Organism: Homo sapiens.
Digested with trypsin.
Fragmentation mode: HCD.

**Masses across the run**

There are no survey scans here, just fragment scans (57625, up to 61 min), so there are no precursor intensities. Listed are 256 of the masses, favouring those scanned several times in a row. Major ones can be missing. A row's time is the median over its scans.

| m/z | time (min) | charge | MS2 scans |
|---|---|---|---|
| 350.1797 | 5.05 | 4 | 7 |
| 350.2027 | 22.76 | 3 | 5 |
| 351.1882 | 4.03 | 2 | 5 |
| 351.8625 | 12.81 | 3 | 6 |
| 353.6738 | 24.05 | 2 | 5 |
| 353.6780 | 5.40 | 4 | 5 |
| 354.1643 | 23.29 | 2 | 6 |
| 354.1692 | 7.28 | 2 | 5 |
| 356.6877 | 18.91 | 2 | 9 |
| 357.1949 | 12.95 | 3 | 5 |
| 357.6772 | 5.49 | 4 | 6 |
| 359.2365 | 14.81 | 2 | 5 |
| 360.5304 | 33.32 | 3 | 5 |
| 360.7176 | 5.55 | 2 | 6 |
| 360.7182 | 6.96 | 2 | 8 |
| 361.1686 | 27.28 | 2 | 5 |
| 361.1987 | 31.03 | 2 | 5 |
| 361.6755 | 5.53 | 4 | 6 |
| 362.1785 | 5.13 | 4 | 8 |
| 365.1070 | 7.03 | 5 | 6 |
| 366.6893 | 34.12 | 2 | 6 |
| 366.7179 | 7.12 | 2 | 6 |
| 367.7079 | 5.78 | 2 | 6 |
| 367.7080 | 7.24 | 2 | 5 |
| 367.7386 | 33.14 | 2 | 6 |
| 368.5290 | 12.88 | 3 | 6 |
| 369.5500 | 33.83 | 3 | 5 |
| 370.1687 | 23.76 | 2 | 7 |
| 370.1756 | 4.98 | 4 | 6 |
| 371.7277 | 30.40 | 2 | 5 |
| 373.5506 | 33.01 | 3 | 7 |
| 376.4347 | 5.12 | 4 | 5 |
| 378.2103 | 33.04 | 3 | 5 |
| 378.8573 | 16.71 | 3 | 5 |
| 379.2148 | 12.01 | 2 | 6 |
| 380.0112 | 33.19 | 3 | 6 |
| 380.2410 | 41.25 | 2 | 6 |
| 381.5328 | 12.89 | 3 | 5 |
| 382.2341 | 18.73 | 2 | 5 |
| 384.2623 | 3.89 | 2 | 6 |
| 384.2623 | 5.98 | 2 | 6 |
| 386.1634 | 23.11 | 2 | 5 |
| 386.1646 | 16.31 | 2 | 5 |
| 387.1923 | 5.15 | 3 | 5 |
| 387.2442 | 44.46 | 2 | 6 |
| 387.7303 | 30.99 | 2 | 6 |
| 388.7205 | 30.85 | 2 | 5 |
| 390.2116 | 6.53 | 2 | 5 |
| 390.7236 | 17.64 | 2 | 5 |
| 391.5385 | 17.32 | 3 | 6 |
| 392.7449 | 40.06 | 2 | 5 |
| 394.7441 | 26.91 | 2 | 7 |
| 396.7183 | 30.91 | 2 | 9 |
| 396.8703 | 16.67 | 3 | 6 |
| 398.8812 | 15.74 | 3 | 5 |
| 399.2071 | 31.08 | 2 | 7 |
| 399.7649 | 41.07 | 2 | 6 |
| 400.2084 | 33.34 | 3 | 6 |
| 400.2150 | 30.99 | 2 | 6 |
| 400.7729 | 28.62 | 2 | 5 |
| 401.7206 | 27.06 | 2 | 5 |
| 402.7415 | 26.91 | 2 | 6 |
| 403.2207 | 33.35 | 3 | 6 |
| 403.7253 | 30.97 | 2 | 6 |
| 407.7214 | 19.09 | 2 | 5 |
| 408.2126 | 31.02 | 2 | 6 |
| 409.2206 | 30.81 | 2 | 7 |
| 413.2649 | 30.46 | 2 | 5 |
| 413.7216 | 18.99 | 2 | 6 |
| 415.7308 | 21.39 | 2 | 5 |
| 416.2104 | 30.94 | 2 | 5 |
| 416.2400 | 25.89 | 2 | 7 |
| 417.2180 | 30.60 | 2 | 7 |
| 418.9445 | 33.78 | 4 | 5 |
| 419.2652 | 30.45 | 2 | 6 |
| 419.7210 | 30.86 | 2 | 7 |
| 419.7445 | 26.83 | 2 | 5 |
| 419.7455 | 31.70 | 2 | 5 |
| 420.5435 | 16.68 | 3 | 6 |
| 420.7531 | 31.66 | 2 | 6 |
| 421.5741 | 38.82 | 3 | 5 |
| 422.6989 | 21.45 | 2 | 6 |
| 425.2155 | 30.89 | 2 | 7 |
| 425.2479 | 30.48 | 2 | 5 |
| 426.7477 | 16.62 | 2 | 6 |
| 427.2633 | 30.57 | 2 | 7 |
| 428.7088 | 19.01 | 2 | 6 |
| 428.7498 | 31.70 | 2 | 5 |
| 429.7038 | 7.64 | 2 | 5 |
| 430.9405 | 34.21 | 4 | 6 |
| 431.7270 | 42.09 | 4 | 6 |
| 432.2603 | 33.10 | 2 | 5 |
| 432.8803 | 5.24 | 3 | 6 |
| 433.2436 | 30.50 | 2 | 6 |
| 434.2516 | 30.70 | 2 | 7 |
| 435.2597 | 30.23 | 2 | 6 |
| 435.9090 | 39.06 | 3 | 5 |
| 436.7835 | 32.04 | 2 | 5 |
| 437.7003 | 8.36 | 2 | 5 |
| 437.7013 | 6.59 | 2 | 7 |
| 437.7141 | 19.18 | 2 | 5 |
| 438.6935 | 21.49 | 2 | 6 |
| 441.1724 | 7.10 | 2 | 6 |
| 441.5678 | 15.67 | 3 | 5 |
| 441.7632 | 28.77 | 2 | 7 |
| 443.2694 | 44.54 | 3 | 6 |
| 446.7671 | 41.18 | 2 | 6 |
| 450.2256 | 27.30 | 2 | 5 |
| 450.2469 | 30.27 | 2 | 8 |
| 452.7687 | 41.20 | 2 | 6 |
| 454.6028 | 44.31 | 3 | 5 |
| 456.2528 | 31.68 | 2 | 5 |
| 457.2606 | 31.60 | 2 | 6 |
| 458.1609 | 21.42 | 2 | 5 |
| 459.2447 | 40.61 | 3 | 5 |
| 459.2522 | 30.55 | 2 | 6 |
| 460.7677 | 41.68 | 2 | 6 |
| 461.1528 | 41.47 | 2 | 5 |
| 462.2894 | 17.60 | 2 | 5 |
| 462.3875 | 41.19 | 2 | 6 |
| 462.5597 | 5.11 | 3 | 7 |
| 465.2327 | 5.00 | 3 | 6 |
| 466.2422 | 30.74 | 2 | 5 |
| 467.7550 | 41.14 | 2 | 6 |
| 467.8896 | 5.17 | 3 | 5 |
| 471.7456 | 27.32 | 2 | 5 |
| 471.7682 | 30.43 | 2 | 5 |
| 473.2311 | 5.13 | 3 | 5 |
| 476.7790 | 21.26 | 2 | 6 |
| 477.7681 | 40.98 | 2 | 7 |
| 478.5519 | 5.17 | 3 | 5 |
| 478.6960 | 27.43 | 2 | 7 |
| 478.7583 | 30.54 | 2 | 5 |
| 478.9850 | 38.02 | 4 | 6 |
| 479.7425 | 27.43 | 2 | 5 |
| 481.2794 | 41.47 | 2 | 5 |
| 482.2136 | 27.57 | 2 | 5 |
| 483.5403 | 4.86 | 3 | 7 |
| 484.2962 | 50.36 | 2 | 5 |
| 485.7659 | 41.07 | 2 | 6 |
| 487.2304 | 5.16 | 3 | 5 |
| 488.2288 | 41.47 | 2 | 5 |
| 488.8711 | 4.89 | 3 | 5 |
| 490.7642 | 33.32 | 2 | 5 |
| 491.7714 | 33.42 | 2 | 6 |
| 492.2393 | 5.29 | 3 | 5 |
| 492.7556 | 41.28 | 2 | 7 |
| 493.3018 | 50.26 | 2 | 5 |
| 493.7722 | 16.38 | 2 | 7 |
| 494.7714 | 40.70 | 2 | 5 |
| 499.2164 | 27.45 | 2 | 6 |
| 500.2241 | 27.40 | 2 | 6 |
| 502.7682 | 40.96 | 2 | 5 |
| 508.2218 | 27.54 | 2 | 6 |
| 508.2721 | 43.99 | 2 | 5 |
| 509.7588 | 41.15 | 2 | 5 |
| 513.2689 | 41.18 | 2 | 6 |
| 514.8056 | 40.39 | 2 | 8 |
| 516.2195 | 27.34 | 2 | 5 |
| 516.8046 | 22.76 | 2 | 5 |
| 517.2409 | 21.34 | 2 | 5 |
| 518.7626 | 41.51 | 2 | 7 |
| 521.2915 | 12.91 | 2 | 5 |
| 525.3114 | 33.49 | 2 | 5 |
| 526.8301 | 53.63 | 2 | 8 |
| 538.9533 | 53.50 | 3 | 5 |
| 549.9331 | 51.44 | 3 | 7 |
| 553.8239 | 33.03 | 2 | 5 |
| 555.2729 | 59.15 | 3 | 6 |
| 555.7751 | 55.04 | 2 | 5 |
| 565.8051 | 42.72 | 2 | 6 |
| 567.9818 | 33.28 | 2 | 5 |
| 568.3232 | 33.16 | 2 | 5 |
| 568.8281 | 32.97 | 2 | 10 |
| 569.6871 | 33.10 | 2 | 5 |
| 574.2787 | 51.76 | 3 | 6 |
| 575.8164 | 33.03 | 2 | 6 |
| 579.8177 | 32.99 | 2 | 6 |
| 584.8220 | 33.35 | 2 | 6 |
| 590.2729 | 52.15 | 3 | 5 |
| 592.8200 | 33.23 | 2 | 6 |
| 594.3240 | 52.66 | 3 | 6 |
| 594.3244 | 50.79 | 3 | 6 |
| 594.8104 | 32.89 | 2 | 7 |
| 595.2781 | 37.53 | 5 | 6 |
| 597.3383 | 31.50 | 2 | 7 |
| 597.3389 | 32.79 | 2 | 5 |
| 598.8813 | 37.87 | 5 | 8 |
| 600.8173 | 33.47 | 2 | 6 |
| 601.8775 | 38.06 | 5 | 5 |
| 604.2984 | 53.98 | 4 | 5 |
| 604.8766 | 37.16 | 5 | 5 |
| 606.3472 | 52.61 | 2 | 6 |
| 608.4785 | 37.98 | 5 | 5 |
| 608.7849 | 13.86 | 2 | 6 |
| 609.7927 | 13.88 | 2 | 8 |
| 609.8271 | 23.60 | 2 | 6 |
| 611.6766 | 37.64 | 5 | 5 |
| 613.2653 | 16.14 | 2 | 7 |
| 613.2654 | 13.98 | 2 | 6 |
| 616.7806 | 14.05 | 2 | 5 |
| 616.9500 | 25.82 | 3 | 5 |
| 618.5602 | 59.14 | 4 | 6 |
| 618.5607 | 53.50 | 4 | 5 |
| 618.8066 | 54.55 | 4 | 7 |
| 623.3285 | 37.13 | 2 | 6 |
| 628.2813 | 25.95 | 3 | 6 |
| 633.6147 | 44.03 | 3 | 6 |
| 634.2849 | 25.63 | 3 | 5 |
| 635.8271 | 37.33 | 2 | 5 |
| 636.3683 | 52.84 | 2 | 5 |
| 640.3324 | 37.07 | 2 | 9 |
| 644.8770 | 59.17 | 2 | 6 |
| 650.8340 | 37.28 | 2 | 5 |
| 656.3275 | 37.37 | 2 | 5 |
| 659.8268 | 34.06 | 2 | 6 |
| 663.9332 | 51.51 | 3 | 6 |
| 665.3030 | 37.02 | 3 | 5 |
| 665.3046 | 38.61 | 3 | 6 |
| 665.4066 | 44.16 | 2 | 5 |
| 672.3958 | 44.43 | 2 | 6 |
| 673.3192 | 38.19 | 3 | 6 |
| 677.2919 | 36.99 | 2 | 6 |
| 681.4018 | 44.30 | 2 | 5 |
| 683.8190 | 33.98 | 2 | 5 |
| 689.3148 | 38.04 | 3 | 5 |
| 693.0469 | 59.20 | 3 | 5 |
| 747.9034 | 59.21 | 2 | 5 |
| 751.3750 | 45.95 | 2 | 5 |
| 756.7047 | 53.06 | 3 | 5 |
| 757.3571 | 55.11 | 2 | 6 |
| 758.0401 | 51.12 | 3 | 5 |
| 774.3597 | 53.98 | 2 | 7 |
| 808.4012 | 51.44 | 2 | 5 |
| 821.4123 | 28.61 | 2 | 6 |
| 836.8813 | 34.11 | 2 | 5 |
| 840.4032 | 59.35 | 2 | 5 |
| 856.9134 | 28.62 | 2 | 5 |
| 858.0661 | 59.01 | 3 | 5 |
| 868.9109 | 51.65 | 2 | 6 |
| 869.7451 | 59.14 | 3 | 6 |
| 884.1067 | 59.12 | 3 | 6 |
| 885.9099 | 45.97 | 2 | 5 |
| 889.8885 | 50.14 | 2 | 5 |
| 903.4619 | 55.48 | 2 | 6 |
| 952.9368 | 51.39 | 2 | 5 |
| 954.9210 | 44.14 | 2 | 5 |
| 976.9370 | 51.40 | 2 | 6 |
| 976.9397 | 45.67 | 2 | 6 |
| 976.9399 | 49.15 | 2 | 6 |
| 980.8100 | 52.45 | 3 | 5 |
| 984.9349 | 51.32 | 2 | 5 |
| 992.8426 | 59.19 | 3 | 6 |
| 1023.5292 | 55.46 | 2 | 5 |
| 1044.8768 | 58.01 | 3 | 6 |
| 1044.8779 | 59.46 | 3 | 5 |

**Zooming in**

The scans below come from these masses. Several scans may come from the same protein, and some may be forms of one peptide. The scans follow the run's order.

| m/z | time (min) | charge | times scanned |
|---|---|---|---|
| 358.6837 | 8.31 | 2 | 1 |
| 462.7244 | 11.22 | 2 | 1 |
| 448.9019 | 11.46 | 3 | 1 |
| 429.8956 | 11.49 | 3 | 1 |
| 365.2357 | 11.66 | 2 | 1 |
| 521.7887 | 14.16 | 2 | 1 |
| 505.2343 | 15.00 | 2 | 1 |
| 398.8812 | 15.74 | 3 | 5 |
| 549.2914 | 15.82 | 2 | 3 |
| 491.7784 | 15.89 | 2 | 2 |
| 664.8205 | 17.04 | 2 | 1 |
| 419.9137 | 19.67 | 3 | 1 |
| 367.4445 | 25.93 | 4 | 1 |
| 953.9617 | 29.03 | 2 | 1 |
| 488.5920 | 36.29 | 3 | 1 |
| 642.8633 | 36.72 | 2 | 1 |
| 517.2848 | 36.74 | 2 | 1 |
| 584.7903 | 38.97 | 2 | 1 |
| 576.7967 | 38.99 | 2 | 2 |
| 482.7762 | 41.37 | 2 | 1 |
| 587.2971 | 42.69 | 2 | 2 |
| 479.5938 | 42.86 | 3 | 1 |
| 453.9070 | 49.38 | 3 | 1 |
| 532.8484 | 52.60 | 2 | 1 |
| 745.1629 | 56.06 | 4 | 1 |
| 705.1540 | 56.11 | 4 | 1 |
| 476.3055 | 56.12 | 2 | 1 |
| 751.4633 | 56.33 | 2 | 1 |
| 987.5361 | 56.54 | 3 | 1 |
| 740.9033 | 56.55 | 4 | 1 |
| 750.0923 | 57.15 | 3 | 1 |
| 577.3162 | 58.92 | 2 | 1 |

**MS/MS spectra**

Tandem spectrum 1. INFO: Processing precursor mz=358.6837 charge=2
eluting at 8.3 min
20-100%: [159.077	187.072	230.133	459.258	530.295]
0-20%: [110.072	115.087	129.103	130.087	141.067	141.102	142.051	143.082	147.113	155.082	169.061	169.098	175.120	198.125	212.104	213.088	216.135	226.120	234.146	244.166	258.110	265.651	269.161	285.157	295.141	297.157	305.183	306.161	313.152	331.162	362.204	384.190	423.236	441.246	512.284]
First choice: DAAPGASK, secure, 99%
From: Cyclic GMP-AMP synthase (CGAS, Q8N884)
Annotated peaks: 187.07 (b2) | 159.08 (a2) | 459.26 (y5) | 230.13 (y5^2) | 530.30 (y6) | 362.20 (y4) | 234.15 (y2) | 226.12 (APG internal) | 313.15 (PGAS internal) | 441.25 (y5-H2O) | 129.10 (y1-H2O) | 305.18 (y3) | 155.08 (PG internal) | 258.11 (b3) | 512.28 (y6-H2O) | 147.11 (y1) | 216.14 (y2-H2O) | 141.10 (AP-CO internal) | 297.16 (AAPG internal) | 265.65 (y6^2) | 130.09 (y1-NH3) | 169.10 (AP internal) | 143.08 (AA internal) | 169.06 (b2-H2O) | 115.09 (AA-CO internal)

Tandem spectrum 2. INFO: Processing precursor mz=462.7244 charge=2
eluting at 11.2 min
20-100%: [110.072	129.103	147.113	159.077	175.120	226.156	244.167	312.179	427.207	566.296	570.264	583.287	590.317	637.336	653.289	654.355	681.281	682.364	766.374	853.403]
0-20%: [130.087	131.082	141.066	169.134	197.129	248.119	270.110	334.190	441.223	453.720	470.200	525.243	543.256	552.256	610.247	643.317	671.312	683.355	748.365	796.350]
First choice: no peptide assigned

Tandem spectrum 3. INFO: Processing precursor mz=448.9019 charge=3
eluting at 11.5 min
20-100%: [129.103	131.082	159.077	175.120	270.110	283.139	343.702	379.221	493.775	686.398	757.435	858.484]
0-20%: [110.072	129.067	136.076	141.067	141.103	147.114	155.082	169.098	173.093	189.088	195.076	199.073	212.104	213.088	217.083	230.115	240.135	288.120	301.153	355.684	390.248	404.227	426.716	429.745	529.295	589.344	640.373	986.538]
First choice: ASEAGATAPK[Carbamidomethyl]ASAR, probable, 90%
From: Cyclic GMP-AMP synthase (CGAS, Q8N884)
Annotated peaks: 686.40 (y6) | 343.70 (y6^2) | 175.12 (y1) | 131.08 (a2) | 159.08 (b2) | 757.44 (y7) | 493.78 (y10^2) | 270.11 (b3-H2O) | 379.22 (y7^2) | 858.48 (y8) | 429.75 (y8^2) | 212.10 (GAT-H2O internal) | 217.08 (SE internal) | 529.30 (y11^2) | 141.07 (b2-H2O) | 189.09 (SE-CO internal) | 404.23 (y4) | 173.09 (AT internal) | 155.08 (AT-H2O internal) | 199.07 (SE-H2O internal) | 230.12 (GAT internal) | 141.10 (AP-CO internal) | 288.12 (b3) | 169.10 (AP internal) | 301.15 (AGAT internal) | 986.54 (y10) | 589.34 (y5) | 129.07 (AG internal)

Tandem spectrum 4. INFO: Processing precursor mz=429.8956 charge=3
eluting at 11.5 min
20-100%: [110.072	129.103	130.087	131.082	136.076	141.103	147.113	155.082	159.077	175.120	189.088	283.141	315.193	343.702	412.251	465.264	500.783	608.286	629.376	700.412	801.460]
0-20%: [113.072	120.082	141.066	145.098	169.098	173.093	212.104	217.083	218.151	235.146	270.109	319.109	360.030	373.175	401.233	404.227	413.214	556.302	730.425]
Against scan 3, the neutral mass is about 57.02 Da lighter. Recurring here: that scan's b2, y1 and y4. Moved by the same mass, divided by the ion's charge: that scan's y6 to 629.38, y6^2 to 315.19, y7 to 700.41, y8 to 801.46, y8^2 to 401.23.
First choice: ASEAGATAPKASAR, secure, 99%
From: Cyclic GMP-AMP synthase (CGAS, Q8N884)
Annotated peaks: 629.38 (y6) | 500.78 (y11^2) | 465.26 (y10^2) | 131.08 (a2) | 175.12 (y1) | 159.08 (b2) | 315.19 (y6^2) | 141.10 (AP-CO internal) | 801.46 (y8) | 700.41 (y7) | 155.08 (AT-H2O internal) | 189.09 (SE-CO internal) | 217.08 (SE internal) | 404.23 (y4) | 173.09 (AT internal) | 401.23 (y8^2) | 169.10 (AP internal) | 270.11 (b3-H2O) | 556.30 (y12-H2O^2) | 145.10 (AT-CO internal) | 141.07 (b2-H2O)

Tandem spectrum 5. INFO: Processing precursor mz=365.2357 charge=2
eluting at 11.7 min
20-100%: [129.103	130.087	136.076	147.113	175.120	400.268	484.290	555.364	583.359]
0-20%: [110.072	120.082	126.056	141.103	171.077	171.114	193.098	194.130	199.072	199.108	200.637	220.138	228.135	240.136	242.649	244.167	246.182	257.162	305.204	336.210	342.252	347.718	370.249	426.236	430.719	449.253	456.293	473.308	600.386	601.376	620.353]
First choice: KAGLNVK, probable, 95%
From: Phosphate-regulating neutral endopeptidase PHEX (PHEX, P78562)
Annotated peaks: 484.29 (b5) | 129.10 (y1-H2O) | 555.36 (a6) | 147.11 (y1) | 130.09 (y1-NH3) | 583.36 (b6) | 240.14 (b3-NH3) | 246.18 (y2) | 601.38 (y6) | 456.29 (a5) | 370.25 (b4) | 473.31 (y4) | 242.65 (b5^2) | 342.25 (a4) | 257.16 (b3)

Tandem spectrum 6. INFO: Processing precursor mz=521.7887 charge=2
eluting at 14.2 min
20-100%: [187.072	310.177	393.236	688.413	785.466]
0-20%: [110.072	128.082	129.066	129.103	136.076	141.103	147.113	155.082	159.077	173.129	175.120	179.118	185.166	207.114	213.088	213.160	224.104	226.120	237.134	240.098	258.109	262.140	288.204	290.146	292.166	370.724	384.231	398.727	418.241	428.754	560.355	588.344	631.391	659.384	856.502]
Compared with scan 1, this peptide measures about 326.21 Da heavier. Recurring here: scan 1's b2 and b3. Moved by the same mass, divided by the ion's charge: scan 1's y2 to 560.36 (y4 here), y3 to 631.39 (y5 here), y4 to 688.41 (y6 here), y5 to 785.47 (y7 here), y5^2 to 393.24 (y7^2 here).
First choice: DAAPGASK[Carbamidomethyl]LR, favoured, 75%
From: Cyclic GMP-AMP synthase (CGAS, Q8N884), if the peptide is right
Annotated peaks: 393.24 (y7^2) | 785.47 (y7) | 187.07 (b2) | 688.41 (y6) | 159.08 (a2) | 175.12 (y1) | 560.36 (y4) | 631.39 (y5) | 226.12 (APG internal) | 258.11 (b3) | 428.75 (y8^2) | 155.08 (PG internal) | 240.10 (b3-H2O) | 129.07 (GA internal) | 288.20 (y2) | 856.50 (y8) | 384.23 (y7-H2O^2)

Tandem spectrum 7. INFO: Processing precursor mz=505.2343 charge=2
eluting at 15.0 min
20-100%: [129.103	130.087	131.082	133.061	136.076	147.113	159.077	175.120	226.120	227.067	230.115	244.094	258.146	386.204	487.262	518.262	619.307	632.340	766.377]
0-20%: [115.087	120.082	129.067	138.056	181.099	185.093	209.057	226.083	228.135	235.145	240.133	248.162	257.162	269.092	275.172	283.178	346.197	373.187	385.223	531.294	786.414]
First choice: DQFTDQQK, secure, 99%
From: Unconventional myosin-Ib (MYO1B, O43795)
Annotated peaks: 244.09 (b2) | 766.38 (y6) | 129.10 (y1-H2O) | 619.31 (y5) | 147.11 (y1) | 227.07 (b2-NH3) | 518.26 (y4) | 258.15 (y2-NH3) | 130.09 (y1-NH3) | 386.20 (y3-NH3) | 226.08 (b2-H2O) | 120.08 (imm. F) | 275.17 (y2) | 385.22 (y3-H2O) | 257.16 (y2-H2O)

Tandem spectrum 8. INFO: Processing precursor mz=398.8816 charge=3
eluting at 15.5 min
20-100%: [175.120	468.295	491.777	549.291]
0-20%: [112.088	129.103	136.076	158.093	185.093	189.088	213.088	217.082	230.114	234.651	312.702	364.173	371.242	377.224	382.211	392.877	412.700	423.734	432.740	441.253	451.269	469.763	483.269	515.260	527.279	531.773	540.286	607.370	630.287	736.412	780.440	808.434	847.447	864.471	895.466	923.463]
First choice: PDTQERPPVR, secure, 99%
From: Cyclic GMP-AMP synthase (CGAS, Q8N884)
Annotated peaks: 549.29 (y9^2) | 491.78 (y8^2) | 175.12 (y1) | 468.30 (y4) | 185.09 (a2) | 540.29 (y9-H2O^2) | 312.70 (y5^2) | 213.09 (b2) | 736.41 (y6-NH3) | 158.09 (y1-NH3) | 441.25 (y7^2) | 392.88 (precursor-H2O^3) | 607.37 (y5-NH3) | 189.09 (DT-CO internal) | 234.65 (y4^2) | 371.24 (y3) | 515.26 (TQER internal) | 864.47 (y7-NH3) | 364.17 (b6^2) | 377.22 (y6^2) | 432.74 (y7-NH3^2) | 230.11 (TQ internal) | 112.09 (imm. R-NH3) | 451.27 (y4-NH3) | 412.70 (b7^2) | 483.27 (y8-NH3^2) | 217.08 (DT internal)

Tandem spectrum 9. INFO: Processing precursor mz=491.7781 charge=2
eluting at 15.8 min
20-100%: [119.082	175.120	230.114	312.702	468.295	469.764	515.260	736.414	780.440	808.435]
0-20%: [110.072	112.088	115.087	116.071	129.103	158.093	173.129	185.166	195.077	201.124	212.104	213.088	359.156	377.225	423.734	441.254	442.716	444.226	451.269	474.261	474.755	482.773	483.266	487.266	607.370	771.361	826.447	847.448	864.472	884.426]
Relative to scan 8, this peptide measures about 212.08 Da lighter. Recurring here: that scan's y1, y4, y5^2, y6^2 and y7^2.
First choice: TQERPPVR, secure, 99%
From: Cyclic GMP-AMP synthase (CGAS, Q8N884)
Annotated peaks: 175.12 (y1) | 468.30 (y4) | 736.41 (y6-NH3) | 780.44 (a7) | 312.70 (y5^2) | 230.11 (b2) | 808.44 (b7) | 515.26 (b4) | 483.27 (precursor-NH3^2) | 607.37 (y5-NH3) | 158.09 (y1-NH3) | 482.77 (precursor-H2O^2) | 451.27 (y4-NH3) | 112.09 (imm. R-NH3) | 213.09 (b2-NH3) | 212.10 (b2-H2O) | 441.25 (y7^2) | 359.16 (b3) | 864.47 (y7-NH3) | 377.23 (y6^2) | 487.27 (a4)

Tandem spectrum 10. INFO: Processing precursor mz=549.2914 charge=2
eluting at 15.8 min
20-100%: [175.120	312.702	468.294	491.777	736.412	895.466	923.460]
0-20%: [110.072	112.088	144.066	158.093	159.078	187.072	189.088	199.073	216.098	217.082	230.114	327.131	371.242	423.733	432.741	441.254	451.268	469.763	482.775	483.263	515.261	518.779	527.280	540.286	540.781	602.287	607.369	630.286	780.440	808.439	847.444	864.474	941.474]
Against scan 8, this peptide measures about 97.05 Da lighter. The peaks in common include that scan's y1, y3, y4, y5^2, y7^2 and y8^2.
First choice: DTQERPPVR, secure, 99%
From: Cyclic GMP-AMP synthase (CGAS, Q8N884)
Annotated peaks: 491.78 (y8^2) | 175.12 (y1) | 468.29 (y4) | 895.47 (a8) | 312.70 (y5^2) | 736.41 (y6-NH3) | 923.46 (b8) | 540.78 (precursor-NH3^2) | 630.29 (b5) | 540.29 (precursor-H2O^2) | 189.09 (a2) | 864.47 (y7-NH3) | 607.37 (y5-NH3) | 217.08 (b2) | 199.07 (b2-H2O) | 451.27 (y4-NH3) | 327.13 (b3-H2O) | 158.09 (y1-NH3) | 432.74 (y7-NH3^2) | 230.11 (TQ internal) | 441.25 (y7^2) | 112.09 (imm. R-NH3) | 483.26 (y8-NH3^2) | 482.78 (y8-H2O^2) | 371.24 (y3) | 515.26 (TQER internal) | 602.29 (a5)

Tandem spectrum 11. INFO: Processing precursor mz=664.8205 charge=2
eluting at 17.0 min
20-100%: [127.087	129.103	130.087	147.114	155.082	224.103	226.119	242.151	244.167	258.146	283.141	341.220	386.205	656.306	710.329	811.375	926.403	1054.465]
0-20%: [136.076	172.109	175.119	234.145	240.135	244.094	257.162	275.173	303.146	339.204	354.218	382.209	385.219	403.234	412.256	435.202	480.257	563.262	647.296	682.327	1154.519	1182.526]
Relative to scan 7, this peptide measures about 319.17 Da heavier. The peaks in common include scan 7's y1 and y2. Shifted by that mass: that scan's b2 to 563.26 (b4 here).
First choice: YRDQFTDQQK, secure, 99%
From: Unconventional myosin-Ib (MYO1B, O43795)
Annotated peaks: 926.40 (b7) | 129.10 (y1-H2O) | 656.31 (precursor-NH3^2) | 147.11 (y1) | 1054.47 (b8) | 258.15 (y2-NH3) | 130.09 (y1-NH3) | 710.33 (b5) | 386.21 (y3-NH3) | 811.38 (b6) | 1182.53 (b9) | 403.23 (y3) | 385.22 (y3-H2O) | 136.08 (imm. Y) | 435.20 (b3) | 257.16 (y2-H2O) | 244.09 (DQ internal) | 303.15 (b2-NH3) | 563.26 (b4) | 275.17 (y2)

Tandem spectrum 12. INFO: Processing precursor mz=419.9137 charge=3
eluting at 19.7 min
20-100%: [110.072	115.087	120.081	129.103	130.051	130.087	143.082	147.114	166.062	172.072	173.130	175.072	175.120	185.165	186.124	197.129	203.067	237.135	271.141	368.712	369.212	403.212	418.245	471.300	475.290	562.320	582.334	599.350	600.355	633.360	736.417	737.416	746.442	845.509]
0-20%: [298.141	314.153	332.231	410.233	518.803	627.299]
First choice: AANGVVLATEK[Carbamidomethyl]K, favoured, 75%
From: Proteasome subunit alpha type-2 (PSMA2, P25787), if the peptide is right
Annotated peaks: 129.10 (y1-H2O) | 633.36 (y5) | 115.09 (a2) | 746.44 (y6) | 845.51 (y7) | 147.11 (y1) | 143.08 (b2) | 130.09 (y1-NH3) | 562.32 (y4) | 332.23 (y2)

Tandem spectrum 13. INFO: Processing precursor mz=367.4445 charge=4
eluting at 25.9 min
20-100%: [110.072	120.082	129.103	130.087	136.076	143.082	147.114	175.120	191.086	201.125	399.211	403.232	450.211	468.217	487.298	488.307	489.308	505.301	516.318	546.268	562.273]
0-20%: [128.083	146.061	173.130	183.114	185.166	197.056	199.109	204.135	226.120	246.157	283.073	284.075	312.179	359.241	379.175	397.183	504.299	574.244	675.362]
First choice: unknown

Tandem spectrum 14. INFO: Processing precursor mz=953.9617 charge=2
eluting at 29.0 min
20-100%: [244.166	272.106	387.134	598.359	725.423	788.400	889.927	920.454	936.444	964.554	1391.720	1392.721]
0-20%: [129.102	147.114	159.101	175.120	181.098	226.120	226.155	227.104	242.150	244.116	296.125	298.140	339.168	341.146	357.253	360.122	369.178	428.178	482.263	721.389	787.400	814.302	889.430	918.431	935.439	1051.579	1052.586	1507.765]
First choice: GAPMDPTE[Carbamidomethyl]SPAAPEAALPK, outside chance, 20%; else GAPM[Carbamidomethyl]DPTESPAAPEAALPK, outside chance, 10%; else GAPMD[Carbamidomethyl]PTESPAAPEAALPK, outside chance, 5%
The peaks do not settle the modification site.
From: Cyclic GMP-AMP synthase (CGAS, Q8N884), if the peptide is right
Annotated peaks, assuming the first: 244.17 (y2) | 889.93 (y17^2) | 964.55 (y10) | 725.42 (y7) | 1052.59 (y11+i) | 1051.58 (y11) | 298.14 (APE internal) | 369.18 (AAPE internal) | 129.10 (y1-H2O) | 147.11 (y1) | 226.16 (y2-H2O) | 357.25 (y3) | 226.12 (b3) | 482.26 (PEAAL internal)

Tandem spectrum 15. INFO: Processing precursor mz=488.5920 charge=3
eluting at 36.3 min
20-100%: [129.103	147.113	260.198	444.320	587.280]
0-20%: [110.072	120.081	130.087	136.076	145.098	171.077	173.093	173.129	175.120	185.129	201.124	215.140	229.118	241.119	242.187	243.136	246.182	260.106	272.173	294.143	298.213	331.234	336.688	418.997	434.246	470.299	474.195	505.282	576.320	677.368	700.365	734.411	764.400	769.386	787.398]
First choice: LSRDDISTAAGMVK, secure, 99%
From: Cyclic GMP-AMP synthase (CGAS, Q8N884)
Annotated peaks: 587.28 (b5) | 147.11 (y1) | 129.10 (y1-H2O) | 130.09 (y1-NH3) | 505.28 (y5) | 576.32 (y6) | 700.37 (b6) | 677.37 (y7) | 434.25 (y4) | 246.18 (y2) | 294.14 (b5^2) | 201.12 (b2) | 474.20 (SRDD internal) | 764.40 (y8) | 769.39 (b7-H2O) | 173.13 (a2) | 260.11 (AGM internal) | 787.40 (b7)

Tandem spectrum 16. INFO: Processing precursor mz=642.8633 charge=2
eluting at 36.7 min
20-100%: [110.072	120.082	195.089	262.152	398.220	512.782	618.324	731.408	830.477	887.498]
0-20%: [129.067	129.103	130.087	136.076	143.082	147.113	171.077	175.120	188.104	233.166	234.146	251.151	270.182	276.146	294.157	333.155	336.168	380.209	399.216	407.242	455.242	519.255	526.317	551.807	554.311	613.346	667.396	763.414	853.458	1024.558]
First choice: unknown

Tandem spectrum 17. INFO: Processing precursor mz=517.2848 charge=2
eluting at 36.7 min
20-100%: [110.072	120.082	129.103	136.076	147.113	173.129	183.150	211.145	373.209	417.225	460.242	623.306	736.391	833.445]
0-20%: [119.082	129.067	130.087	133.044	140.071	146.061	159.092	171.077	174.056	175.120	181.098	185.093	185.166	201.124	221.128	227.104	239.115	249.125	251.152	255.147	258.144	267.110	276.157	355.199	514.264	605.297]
First choice: SLPIYSPEK, secure, 99%
From: Unconventional myosin-Ib (MYO1B, O43795)
Annotated peaks: 173.13 (a2) | 183.15 (LP-CO internal) | 623.31 (y5) | 417.23 (y7^2) | 373.21 (y3) | 833.45 (y7) | 736.39 (y6) | 211.15 (LP internal) | 147.11 (y1) | 129.10 (y1-H2O) | 136.08 (imm. Y) | 460.24 (y4) | 201.12 (b2) | 130.09 (y1-NH3) | 227.10 (PE internal) | 185.09 (SP internal) | 258.14 (y2-H2O) | 605.30 (y5-H2O) | 276.16 (y2) | 355.20 (y3-H2O)

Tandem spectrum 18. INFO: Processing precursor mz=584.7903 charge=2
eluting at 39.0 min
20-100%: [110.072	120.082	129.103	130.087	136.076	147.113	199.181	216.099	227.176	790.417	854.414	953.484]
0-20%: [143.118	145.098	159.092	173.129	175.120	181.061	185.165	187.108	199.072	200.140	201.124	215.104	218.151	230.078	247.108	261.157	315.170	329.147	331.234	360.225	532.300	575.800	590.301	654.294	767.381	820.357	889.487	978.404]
First choice: SQVSITC[Carbamidomethyl]M[Oxidation]VK, secure, 99%
Annotated peaks: 216.10 (b2) | 129.10 (y1-H2O) | 147.11 (y1) | 854.41 (y7) | 130.09 (y1-NH3) | 790.42 (y7-CH4SO) | 953.48 (y8) | 889.49 (y8-CH4SO) | 654.29 (y5) | 199.07 (b2-NH3) | 767.38 (y6) | 315.17 (b3) | 590.30 (y5-CH4SO)

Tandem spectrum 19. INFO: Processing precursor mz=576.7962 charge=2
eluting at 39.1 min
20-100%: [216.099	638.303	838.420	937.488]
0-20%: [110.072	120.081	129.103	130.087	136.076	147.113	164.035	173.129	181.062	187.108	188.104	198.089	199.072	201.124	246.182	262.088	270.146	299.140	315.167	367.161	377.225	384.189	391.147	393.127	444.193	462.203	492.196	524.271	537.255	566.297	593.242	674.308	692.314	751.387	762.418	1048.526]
Against scan 18, this peptide measures about 15.99 Da lighter. Shared peaks include that scan's b2, b3 and y1. Moved by the same mass: scan 18's y5 to 638.30, y6 to 751.39, y7 to 838.42, y8 to 937.49.
First choice: SQVSITC[Carbamidomethyl]MVK, secure, 99%
Annotated peaks: 216.10 (b2) | 838.42 (y7) | 937.49 (y8) | 638.30 (y5) | 199.07 (b2-NH3) | 129.10 (y1-H2O) | 751.39 (y6) | 537.26 (y4) | 315.17 (b3) | 147.11 (y1) | 393.13 (TC[Carbamidomethyl]M internal) | 377.23 (y3) | 188.10 (a2) | 246.18 (y2) | 130.09 (y1-NH3) | 492.20 (TC[Carbamidomethyl]MV internal) | 201.12 (SI internal) | 262.09 (TC[Carbamidomethyl] internal) | 1048.53 (y9-NH3) | 198.09 (b2-H2O) | 391.15 (C[Carbamidomethyl]MV internal) | 187.11 (VS internal) | 173.13 (SI-CO internal) | 384.19 (b4-H2O) | 524.27 (y9-H2O^2) | 462.20 (SITC[Carbamidomethyl] internal)

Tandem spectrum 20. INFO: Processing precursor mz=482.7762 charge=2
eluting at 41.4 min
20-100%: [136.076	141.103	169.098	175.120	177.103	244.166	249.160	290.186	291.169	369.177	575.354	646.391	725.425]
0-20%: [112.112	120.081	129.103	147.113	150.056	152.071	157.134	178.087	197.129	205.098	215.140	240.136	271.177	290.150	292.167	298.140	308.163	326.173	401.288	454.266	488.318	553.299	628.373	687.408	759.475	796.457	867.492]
First choice: PAAPEAALPK, probable, 90%
From: Cyclic GMP-AMP synthase (CGAS, Q8N884)
Annotated peaks: 169.10 (b2) | 141.10 (a2) | 244.17 (y2) | 369.18 (AAPE internal) | 725.43 (y7) | 240.14 (b3) | 796.46 (y8) | 298.14 (APE internal) | 129.10 (y1-H2O) | 867.49 (y9) | 147.11 (y1) | 628.37 (y6)

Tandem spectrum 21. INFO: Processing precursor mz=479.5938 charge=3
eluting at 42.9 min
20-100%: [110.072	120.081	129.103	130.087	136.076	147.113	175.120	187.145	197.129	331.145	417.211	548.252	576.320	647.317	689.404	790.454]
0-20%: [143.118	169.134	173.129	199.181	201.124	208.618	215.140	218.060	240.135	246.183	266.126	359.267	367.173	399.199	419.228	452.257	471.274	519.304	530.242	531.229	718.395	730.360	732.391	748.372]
First choice: KSNSMVTLGC[Carbamidomethyl]LVK, secure, 99%
Annotated peaks: 576.32 (y5) | 790.45 (y7) | 548.25 (b5) | 331.15 (LGC[Carbamidomethyl] internal) | 129.10 (y1-H2O) | 689.40 (y6) | 147.11 (y1) | 187.15 (TL-CO internal) | 130.09 (y1-NH3) | 417.21 (b4) | 197.13 (TL-H2O internal) | 647.32 (b6) | 530.24 (b5-H2O) | 730.36 (b7-H2O) | 218.06 (GC[Carbamidomethyl] internal) | 748.37 (b7) | 246.18 (y2) | 201.12 (VT internal) | 173.13 (VT-CO internal) | 215.14 (TL internal) | 399.20 (b4-H2O) | 531.23 (b5-NH3) | 359.27 (y3) | 519.30 (y4)

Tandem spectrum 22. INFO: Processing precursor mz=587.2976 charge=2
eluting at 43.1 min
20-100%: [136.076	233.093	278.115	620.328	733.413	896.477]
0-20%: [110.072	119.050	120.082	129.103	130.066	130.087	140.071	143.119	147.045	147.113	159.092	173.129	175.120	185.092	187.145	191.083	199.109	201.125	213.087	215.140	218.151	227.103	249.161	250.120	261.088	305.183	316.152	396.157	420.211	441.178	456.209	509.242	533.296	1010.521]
First choice: YNYLSLDSAK, secure, 99%
From: Unconventional myosin-Ib (MYO1B, O43795)
Annotated peaks: 136.08 (imm. Y) | 278.12 (b2) | 620.33 (y6) | 896.48 (y8) | 733.41 (y7) | 305.18 (y3) | 261.09 (b2-NH3) | 129.10 (y1-H2O) | 147.11 (y1) | 250.12 (a2) | 420.21 (y4) | 1010.52 (y9) | 533.30 (y5) | 441.18 (b3) | 130.09 (y1-NH3) | 201.13 (y2-NH3) | 218.15 (y2) | 316.15 (SLD internal)

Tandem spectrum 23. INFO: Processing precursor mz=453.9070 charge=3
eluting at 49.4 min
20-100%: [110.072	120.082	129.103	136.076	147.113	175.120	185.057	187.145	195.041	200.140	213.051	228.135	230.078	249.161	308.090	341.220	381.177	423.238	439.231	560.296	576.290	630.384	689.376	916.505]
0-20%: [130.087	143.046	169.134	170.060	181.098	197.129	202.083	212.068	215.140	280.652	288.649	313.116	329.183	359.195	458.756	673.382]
First choice: DNTINLIH[Oxidation]TFR, favoured, 65%
From: Actin-related protein 2/3 complex subunit 2 (ARPC2, O15144), if the peptide is right
Annotated peaks: 576.29 (y4) | 110.07 (imm. H) | 120.08 (imm. F) | 175.12 (y1) | 230.08 (b2) | 689.38 (y5) | 423.24 (y3) | 916.51 (y7) | 341.22 (INL internal) | 213.05 (b2-NH3) | 288.65 (y4^2) | 313.12 (b3-H2O) | 458.76 (y7^2) | 212.07 (b2-H2O) | 202.08 (a2) | 329.18 (NTI internal)

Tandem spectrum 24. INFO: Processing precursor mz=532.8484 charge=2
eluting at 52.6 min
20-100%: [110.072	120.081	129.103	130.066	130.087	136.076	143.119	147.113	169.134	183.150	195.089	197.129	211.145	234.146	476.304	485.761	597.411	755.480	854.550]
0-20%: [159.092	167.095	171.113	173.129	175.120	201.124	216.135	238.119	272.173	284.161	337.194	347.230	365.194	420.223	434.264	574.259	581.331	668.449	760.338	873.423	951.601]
First choice: LPVSAPILVR, secure, 99%
From: Cyclic GMP-AMP synthase (CGAS, Q8N884)
Annotated peaks: 755.48 (y7) | 854.55 (y8) | 597.41 (y5) | 211.15 (b2) | 183.15 (a2) | 476.30 (y9^2) | 175.12 (y1) | 668.45 (y6) | 951.60 (y9) | 284.16 (PVS internal)

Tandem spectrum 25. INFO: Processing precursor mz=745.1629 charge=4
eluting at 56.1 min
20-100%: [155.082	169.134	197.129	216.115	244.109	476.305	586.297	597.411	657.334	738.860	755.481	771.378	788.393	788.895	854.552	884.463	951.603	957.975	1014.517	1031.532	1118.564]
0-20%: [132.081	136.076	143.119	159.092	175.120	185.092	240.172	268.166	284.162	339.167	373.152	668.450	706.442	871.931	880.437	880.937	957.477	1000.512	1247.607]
Relative to scan 24, the neutral mass is about 1912.94 Da heavier. Recurring here: that scan's y1, y5, y6, y7, y8, y9 and y9^2.
First choice: C[Carbamidomethyl]STKPRPPPGPWDVPSPGLPVSAPILVR, probable, 90%
From: Cyclic GMP-AMP synthase (CGAS, Q8N884)
Annotated peaks: 951.60 (y9) | 755.48 (y7) | 597.41 (y5) | 476.31 (y9^2) | 788.90 (b14^2+i) | 738.86 (b13^2) | 957.98 (b18^2+i) | 788.39 (b14^2) | 854.55 (y8) | 339.17 (PSPG internal) | 175.12 (y1) | 957.48 (b18^2) | 668.45 (y6) | 880.94 (b16^2+i) | 268.17 (PGL internal) | 159.09 (imm. W) | 880.44 (b16^2) | 284.16 (VPS internal) | 871.93 (b16-NH3^2)

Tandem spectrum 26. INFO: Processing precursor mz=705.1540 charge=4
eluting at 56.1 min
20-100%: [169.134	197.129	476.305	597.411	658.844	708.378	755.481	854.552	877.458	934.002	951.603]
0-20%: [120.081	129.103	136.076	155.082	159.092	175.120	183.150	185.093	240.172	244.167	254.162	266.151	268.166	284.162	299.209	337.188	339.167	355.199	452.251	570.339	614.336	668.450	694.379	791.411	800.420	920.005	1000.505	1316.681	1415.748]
Against scan 25, the neutral mass is about 160.04 Da lighter. The peaks in common include scan 25's y1, y5, y6, y7, y8, y9 and y9^2. Shifted by that mass, divided by the ion's charge: that scan's b13^2 to 658.84 (b12^2 here), b14^2 to 708.38 (b13^2 here), b16^2 to 800.42 (b15^2 here), b18^2 to 877.46 (b17^2 here).
First choice: STKPRPPPGPWDVPSPGLPVSAPILVR, probable, 90%
From: Cyclic GMP-AMP synthase (CGAS, Q8N884)
Annotated peaks: 755.48 (y7) | 951.60 (y9) | 169.13 (VP-CO internal) | 597.41 (y5) | 476.31 (y9^2) | 658.84 (b12^2) | 708.38 (b13^2) | 877.46 (b17^2) | 197.13 (VP internal) | 854.55 (y8) | 934.00 (b18^2) | 155.08 (PG internal) | 339.17 (PSPG internal) | 1415.75 (b13) | 668.45 (y6) | 800.42 (b15^2) | 1316.68 (b12) | 185.09 (PS internal) | 284.16 (VPS internal) | 175.12 (y1) | 268.17 (PGL internal) | 266.15 (VPS-H2O internal) | 254.16 (PR internal) | 570.34 (b5) | 452.25 (PSPGL internal) | 299.21 (y5^2) | 791.41 (b15-H2O^2) | 355.20 (SPGL internal)

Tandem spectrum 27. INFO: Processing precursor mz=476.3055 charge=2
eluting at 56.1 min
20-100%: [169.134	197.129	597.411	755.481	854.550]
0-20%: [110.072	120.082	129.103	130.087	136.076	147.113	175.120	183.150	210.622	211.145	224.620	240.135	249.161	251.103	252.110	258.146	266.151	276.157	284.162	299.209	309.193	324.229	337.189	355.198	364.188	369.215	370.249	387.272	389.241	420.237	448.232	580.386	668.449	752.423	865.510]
Relative to scan 24, this peptide measures about 113.09 Da lighter. Shared peaks include that scan's y1, y5, y6, y7 and y8.
First choice: PVSAPILVR, secure, 99%
From: Cyclic GMP-AMP synthase (CGAS, Q8N884)
Annotated peaks: 755.48 (y7) | 169.13 (a2) | 597.41 (y5) | 197.13 (b2) | 854.55 (y8) | 284.16 (b3) | 175.12 (y1) | 668.45 (y6) | 266.15 (b3-H2O) | 337.19 (b4-H2O) | 258.15 (VSA internal) | 324.23 (PIL internal) | 299.21 (y5^2) | 580.39 (y5-NH3) | 370.25 (y3-NH3) | 355.20 (b4) | 211.15 (PI internal) | 183.15 (PI-CO internal) | 387.27 (y3) | 240.14 (VSA-H2O internal) | 369.22 (SAPI internal)

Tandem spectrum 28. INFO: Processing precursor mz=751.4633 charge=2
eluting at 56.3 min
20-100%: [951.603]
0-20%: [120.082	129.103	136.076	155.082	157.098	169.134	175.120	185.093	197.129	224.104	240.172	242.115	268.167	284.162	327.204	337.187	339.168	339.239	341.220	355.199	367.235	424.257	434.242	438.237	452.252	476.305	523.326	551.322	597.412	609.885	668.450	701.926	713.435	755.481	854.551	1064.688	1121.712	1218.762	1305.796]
Against scan 24, the neutral mass is about 437.23 Da heavier. Shared peaks include scan 24's y1, y5, y6, y7, y8, y9 and y9^2.
First choice: VPSPGLPVSAPILVR, secure, 99%
From: Cyclic GMP-AMP synthase (CGAS, Q8N884)
Annotated peaks: 951.60 (y9) | 268.17 (PGL internal) | 1305.80 (y13) | 1218.76 (y12) | 155.08 (PG internal) | 755.48 (y7) | 609.89 (y12^2) | 197.13 (b2) | 169.13 (a2) | 523.33 (a6) | 476.31 (y9^2) | 452.25 (PSPGL internal) | 551.32 (b6) | 185.09 (PS internal) | 284.16 (b3) | 597.41 (y5) | 1121.71 (y11) | 175.12 (y1) | 242.12 (SPG internal) | 355.20 (SPGL internal) | 339.17 (PSPG internal) | 854.55 (y8) | 367.24 (GLPV internal) | 668.45 (y6) | 1064.69 (y10) | 157.10 (PS-CO internal) | 701.93 (y14^2) | 438.24 (b5) | 224.10 (SPG-H2O internal)

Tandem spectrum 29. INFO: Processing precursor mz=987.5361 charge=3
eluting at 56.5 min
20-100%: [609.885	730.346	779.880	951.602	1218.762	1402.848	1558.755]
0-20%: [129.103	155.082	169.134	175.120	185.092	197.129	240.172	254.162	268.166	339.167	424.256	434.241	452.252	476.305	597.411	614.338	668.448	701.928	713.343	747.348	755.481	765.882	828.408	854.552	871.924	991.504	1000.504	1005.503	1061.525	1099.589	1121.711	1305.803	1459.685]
First choice: C[Pyro-carbamidomethyl]STKPRPPPGPWDVPSPGLPVSAPILVR, outside chance, 35%
From: Cyclic GMP-AMP synthase (CGAS, Q8N884), if the peptide is right
Annotated peaks: 951.60 (y9) | 730.35 (b13^2) | 1402.85 (y14) | 779.88 (b14^2) | 609.89 (y12^2) | 1218.76 (y12) | 1558.76 (b14) | 1459.69 (b13) | 268.17 (PGL internal) | 755.48 (y7) | 701.93 (y14^2) | 476.31 (y9^2) | 713.34 (b6) | 452.25 (PSPGL internal) | 155.08 (PG internal) | 597.41 (y5) | 1305.80 (y13) | 254.16 (PR internal) | 1005.50 (b19^2) | 169.13 (VP-CO internal) | 339.17 (PSPG internal) | 871.92 (b16^2) | 185.09 (PS internal) | 1121.71 (y11) | 854.55 (y8) | 175.12 (y1) | 197.13 (VP internal) | 668.45 (y6) | 1061.53 (b10) | 828.41 (b15^2)

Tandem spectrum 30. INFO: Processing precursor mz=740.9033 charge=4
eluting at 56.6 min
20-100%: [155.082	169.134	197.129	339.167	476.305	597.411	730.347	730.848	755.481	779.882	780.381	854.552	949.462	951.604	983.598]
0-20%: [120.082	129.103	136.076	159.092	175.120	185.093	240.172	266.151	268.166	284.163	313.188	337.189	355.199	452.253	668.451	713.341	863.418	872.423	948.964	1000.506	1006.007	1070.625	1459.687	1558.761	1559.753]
First choice: C[Pyro-carbamidomethyl]STKPRPPPGPWDVPSPGLPVSAPILVR, outside chance, 35%
From: Cyclic GMP-AMP synthase (CGAS, Q8N884), if the peptide is right
Annotated peaks: 755.48 (y7) | 951.60 (y9) | 169.13 (VP-CO internal) | 597.41 (y5) | 476.31 (y9^2) | 730.85 (b13^2+i) | 730.35 (b13^2) | 780.38 (b14^2+i) | 197.13 (VP internal) | 949.46 (b18^2+i) | 779.88 (b14^2) | 854.55 (y8) | 155.08 (PG internal) | 339.17 (PSPG internal) | 668.45 (y6) | 948.96 (b18^2) | 1559.75 (b14+i) | 175.12 (y1) | 185.09 (PS internal) | 268.17 (PGL internal) | 1558.76 (b14) | 1459.69 (b13) | 284.16 (VPS internal) | 863.42 (b16-NH3^2) | 266.15 (VPS-H2O internal) | 159.09 (imm. W) | 452.25 (PSPGL internal) | 713.34 (b6) | 355.20 (SPGL internal)

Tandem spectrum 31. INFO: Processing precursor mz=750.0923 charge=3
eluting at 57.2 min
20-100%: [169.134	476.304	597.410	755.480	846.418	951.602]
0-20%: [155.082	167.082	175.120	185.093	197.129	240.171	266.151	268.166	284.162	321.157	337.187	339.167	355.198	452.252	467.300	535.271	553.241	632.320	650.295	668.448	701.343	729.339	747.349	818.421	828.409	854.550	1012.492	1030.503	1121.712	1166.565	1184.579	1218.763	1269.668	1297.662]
Relative to scan 26, the neutral mass is about 569.33 Da lighter. Shared peaks include that scan's y1, y5, y6, y7, y8, y9 and y9^2. Moved by the same mass: that scan's b12 to 747.35 (b7 here), b13 to 846.42 (b8 here).
First choice: PPPGPWDVPSPGLPVSAPILVR, secure, 99%
From: Cyclic GMP-AMP synthase (CGAS, Q8N884)
Annotated peaks: 951.60 (y9) | 755.48 (y7) | 169.13 (VP-CO internal) | 597.41 (y5) | 846.42 (b8) | 476.30 (y9^2) | 747.35 (b7) | 197.13 (VP internal) | 1184.58 (b12) | 854.55 (y8) | 155.08 (PG internal) | 1297.66 (b13) | 1030.50 (b10) | 668.45 (y6) | 339.17 (PSPG internal) | 1269.67 (a13) | 268.17 (PGL internal) | 284.16 (VPS internal) | 1012.49 (b10-H2O) | 175.12 (y1) | 632.32 (b6) | 452.25 (PSPGL internal) | 355.20 (SPGL internal) | 818.42 (a8) | 185.09 (PS internal) | 650.30 (PPGPWD internal) | 535.27 (PPGPW internal) | 266.15 (VPS-H2O internal) | 729.34 (b7-H2O) | 828.41 (b8-H2O) | 167.08 (PS-H2O internal) | 1121.71 (y11) | 553.24 (PGPWD internal) | 1166.57 (b12-H2O) | 1218.76 (y12) | 467.30 (y9-H2O^2)

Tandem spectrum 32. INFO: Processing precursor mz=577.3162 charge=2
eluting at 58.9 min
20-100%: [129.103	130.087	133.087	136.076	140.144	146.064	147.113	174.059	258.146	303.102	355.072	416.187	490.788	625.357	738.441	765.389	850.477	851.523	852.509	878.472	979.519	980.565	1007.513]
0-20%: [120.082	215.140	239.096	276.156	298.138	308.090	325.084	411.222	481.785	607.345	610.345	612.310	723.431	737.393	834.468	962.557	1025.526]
First choice: KC[Carbamidomethyl]IDILIEK with a sodium ion in place of a proton (+21.982 Da) (unlocalised), probable, 90%
From: Cullin-1 (CUL1, Q13616)
Annotated peaks: 147.11 (y1) | 1007.51 (b8) | 130.09 (y1-NH3) | 979.52 (a8) | 850.48 (a7) | 878.47 (b7) | 129.10 (y1-H2O) | 765.39 (b6) | 258.15 (y2-H2O) | 276.16 (y2) | 1025.53 (y8) | 737.39 (a6)

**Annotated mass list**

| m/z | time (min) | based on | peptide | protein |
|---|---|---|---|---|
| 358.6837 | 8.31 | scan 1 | DAAPGASK | CGAS |
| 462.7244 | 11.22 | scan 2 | no label | - |
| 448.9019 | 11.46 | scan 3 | ASEAGATAPK[Carbamidomethyl]ASAR | CGAS |
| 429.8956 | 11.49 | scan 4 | ASEAGATAPKASAR | CGAS |
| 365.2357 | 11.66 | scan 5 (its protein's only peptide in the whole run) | KAGLNVK | PHEX (rests on one peptide) |
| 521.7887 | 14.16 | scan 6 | DAAPGASK[Carbamidomethyl]LR (uncertain) | CGAS, if the peptide is right |
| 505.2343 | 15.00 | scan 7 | DQFTDQQK | MYO1B |
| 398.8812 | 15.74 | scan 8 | PDTQERPPVR | CGAS |
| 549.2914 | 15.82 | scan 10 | DTQERPPVR | CGAS |
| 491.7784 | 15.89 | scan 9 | TQERPPVR | CGAS |
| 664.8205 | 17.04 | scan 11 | YRDQFTDQQK | MYO1B |
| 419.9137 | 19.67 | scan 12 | AANGVVLATEK[Carbamidomethyl]K (uncertain) | PSMA2, if the peptide is right |
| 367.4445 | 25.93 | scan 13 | no label | - |
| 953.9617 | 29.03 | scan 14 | GAPMDPTE[Carbamidomethyl]SPAAPEAALPK (only a guess) | CGAS, if the peptide is right |
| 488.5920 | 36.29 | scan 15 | LSRDDISTAAGMVK | CGAS |
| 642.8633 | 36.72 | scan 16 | no label | - |
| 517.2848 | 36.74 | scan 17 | SLPIYSPEK | MYO1B |
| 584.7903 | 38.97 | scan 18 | SQVSITC[Carbamidomethyl]M[Oxidation]VK | - |
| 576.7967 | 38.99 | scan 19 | SQVSITC[Carbamidomethyl]MVK | - |
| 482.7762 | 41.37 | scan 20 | PAAPEAALPK | CGAS |
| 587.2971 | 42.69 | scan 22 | YNYLSLDSAK | MYO1B |
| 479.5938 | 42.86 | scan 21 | KSNSMVTLGC[Carbamidomethyl]LVK | - |
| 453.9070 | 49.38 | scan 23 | DNTINLIH[Oxidation]TFR (uncertain) | ARPC2, if the peptide is right |
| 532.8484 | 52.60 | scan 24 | LPVSAPILVR | CGAS |
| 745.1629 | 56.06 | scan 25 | C[Carbamidomethyl]STKPRPPPGPWDVPSPGLPVSAPILVR | CGAS |
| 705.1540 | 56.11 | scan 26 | STKPRPPPGPWDVPSPGLPVSAPILVR | CGAS |
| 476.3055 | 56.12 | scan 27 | PVSAPILVR | CGAS |
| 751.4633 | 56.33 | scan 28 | VPSPGLPVSAPILVR | CGAS |
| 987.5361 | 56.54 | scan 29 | C[Pyro-carbamidomethyl]STKPRPPPGPWDVPSPGLPVSAPILVR (only a guess) | CGAS, if the peptide is right |
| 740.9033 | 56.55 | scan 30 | C[Pyro-carbamidomethyl]STKPRPPPGPWDVPSPGLPVSAPILVR (only a guess) | CGAS, if the peptide is right |
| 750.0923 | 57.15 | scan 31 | PPPGPWDVPSPGLPVSAPILVR | CGAS |
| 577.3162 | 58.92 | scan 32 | KC[Carbamidomethyl]IDILIEK, carrying a sodium ion in place of a proton (+21.982 Da) at an undetermined site | CUL1 |

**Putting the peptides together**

- Scans 1, 3, 4, 8, 9, 10, 15, 20, 24, 25, 26, 27, 28 and 31: 13 peptides of Cyclic GMP-AMP synthase (CGAS, Q8N884). These scans cover residues 12-25, 38-47, 66-75, 128-155, 157-164 and 174-187 of its 522 residues. Scans 6, 14, 29 and 30 may belong here too.
- Scans 7, 11, 17 and 22: 4 peptides of Unconventional myosin-Ib (MYO1B, O43795). These scans cover residues 60-68, 232-241 and 926-935 of its 1136 residues.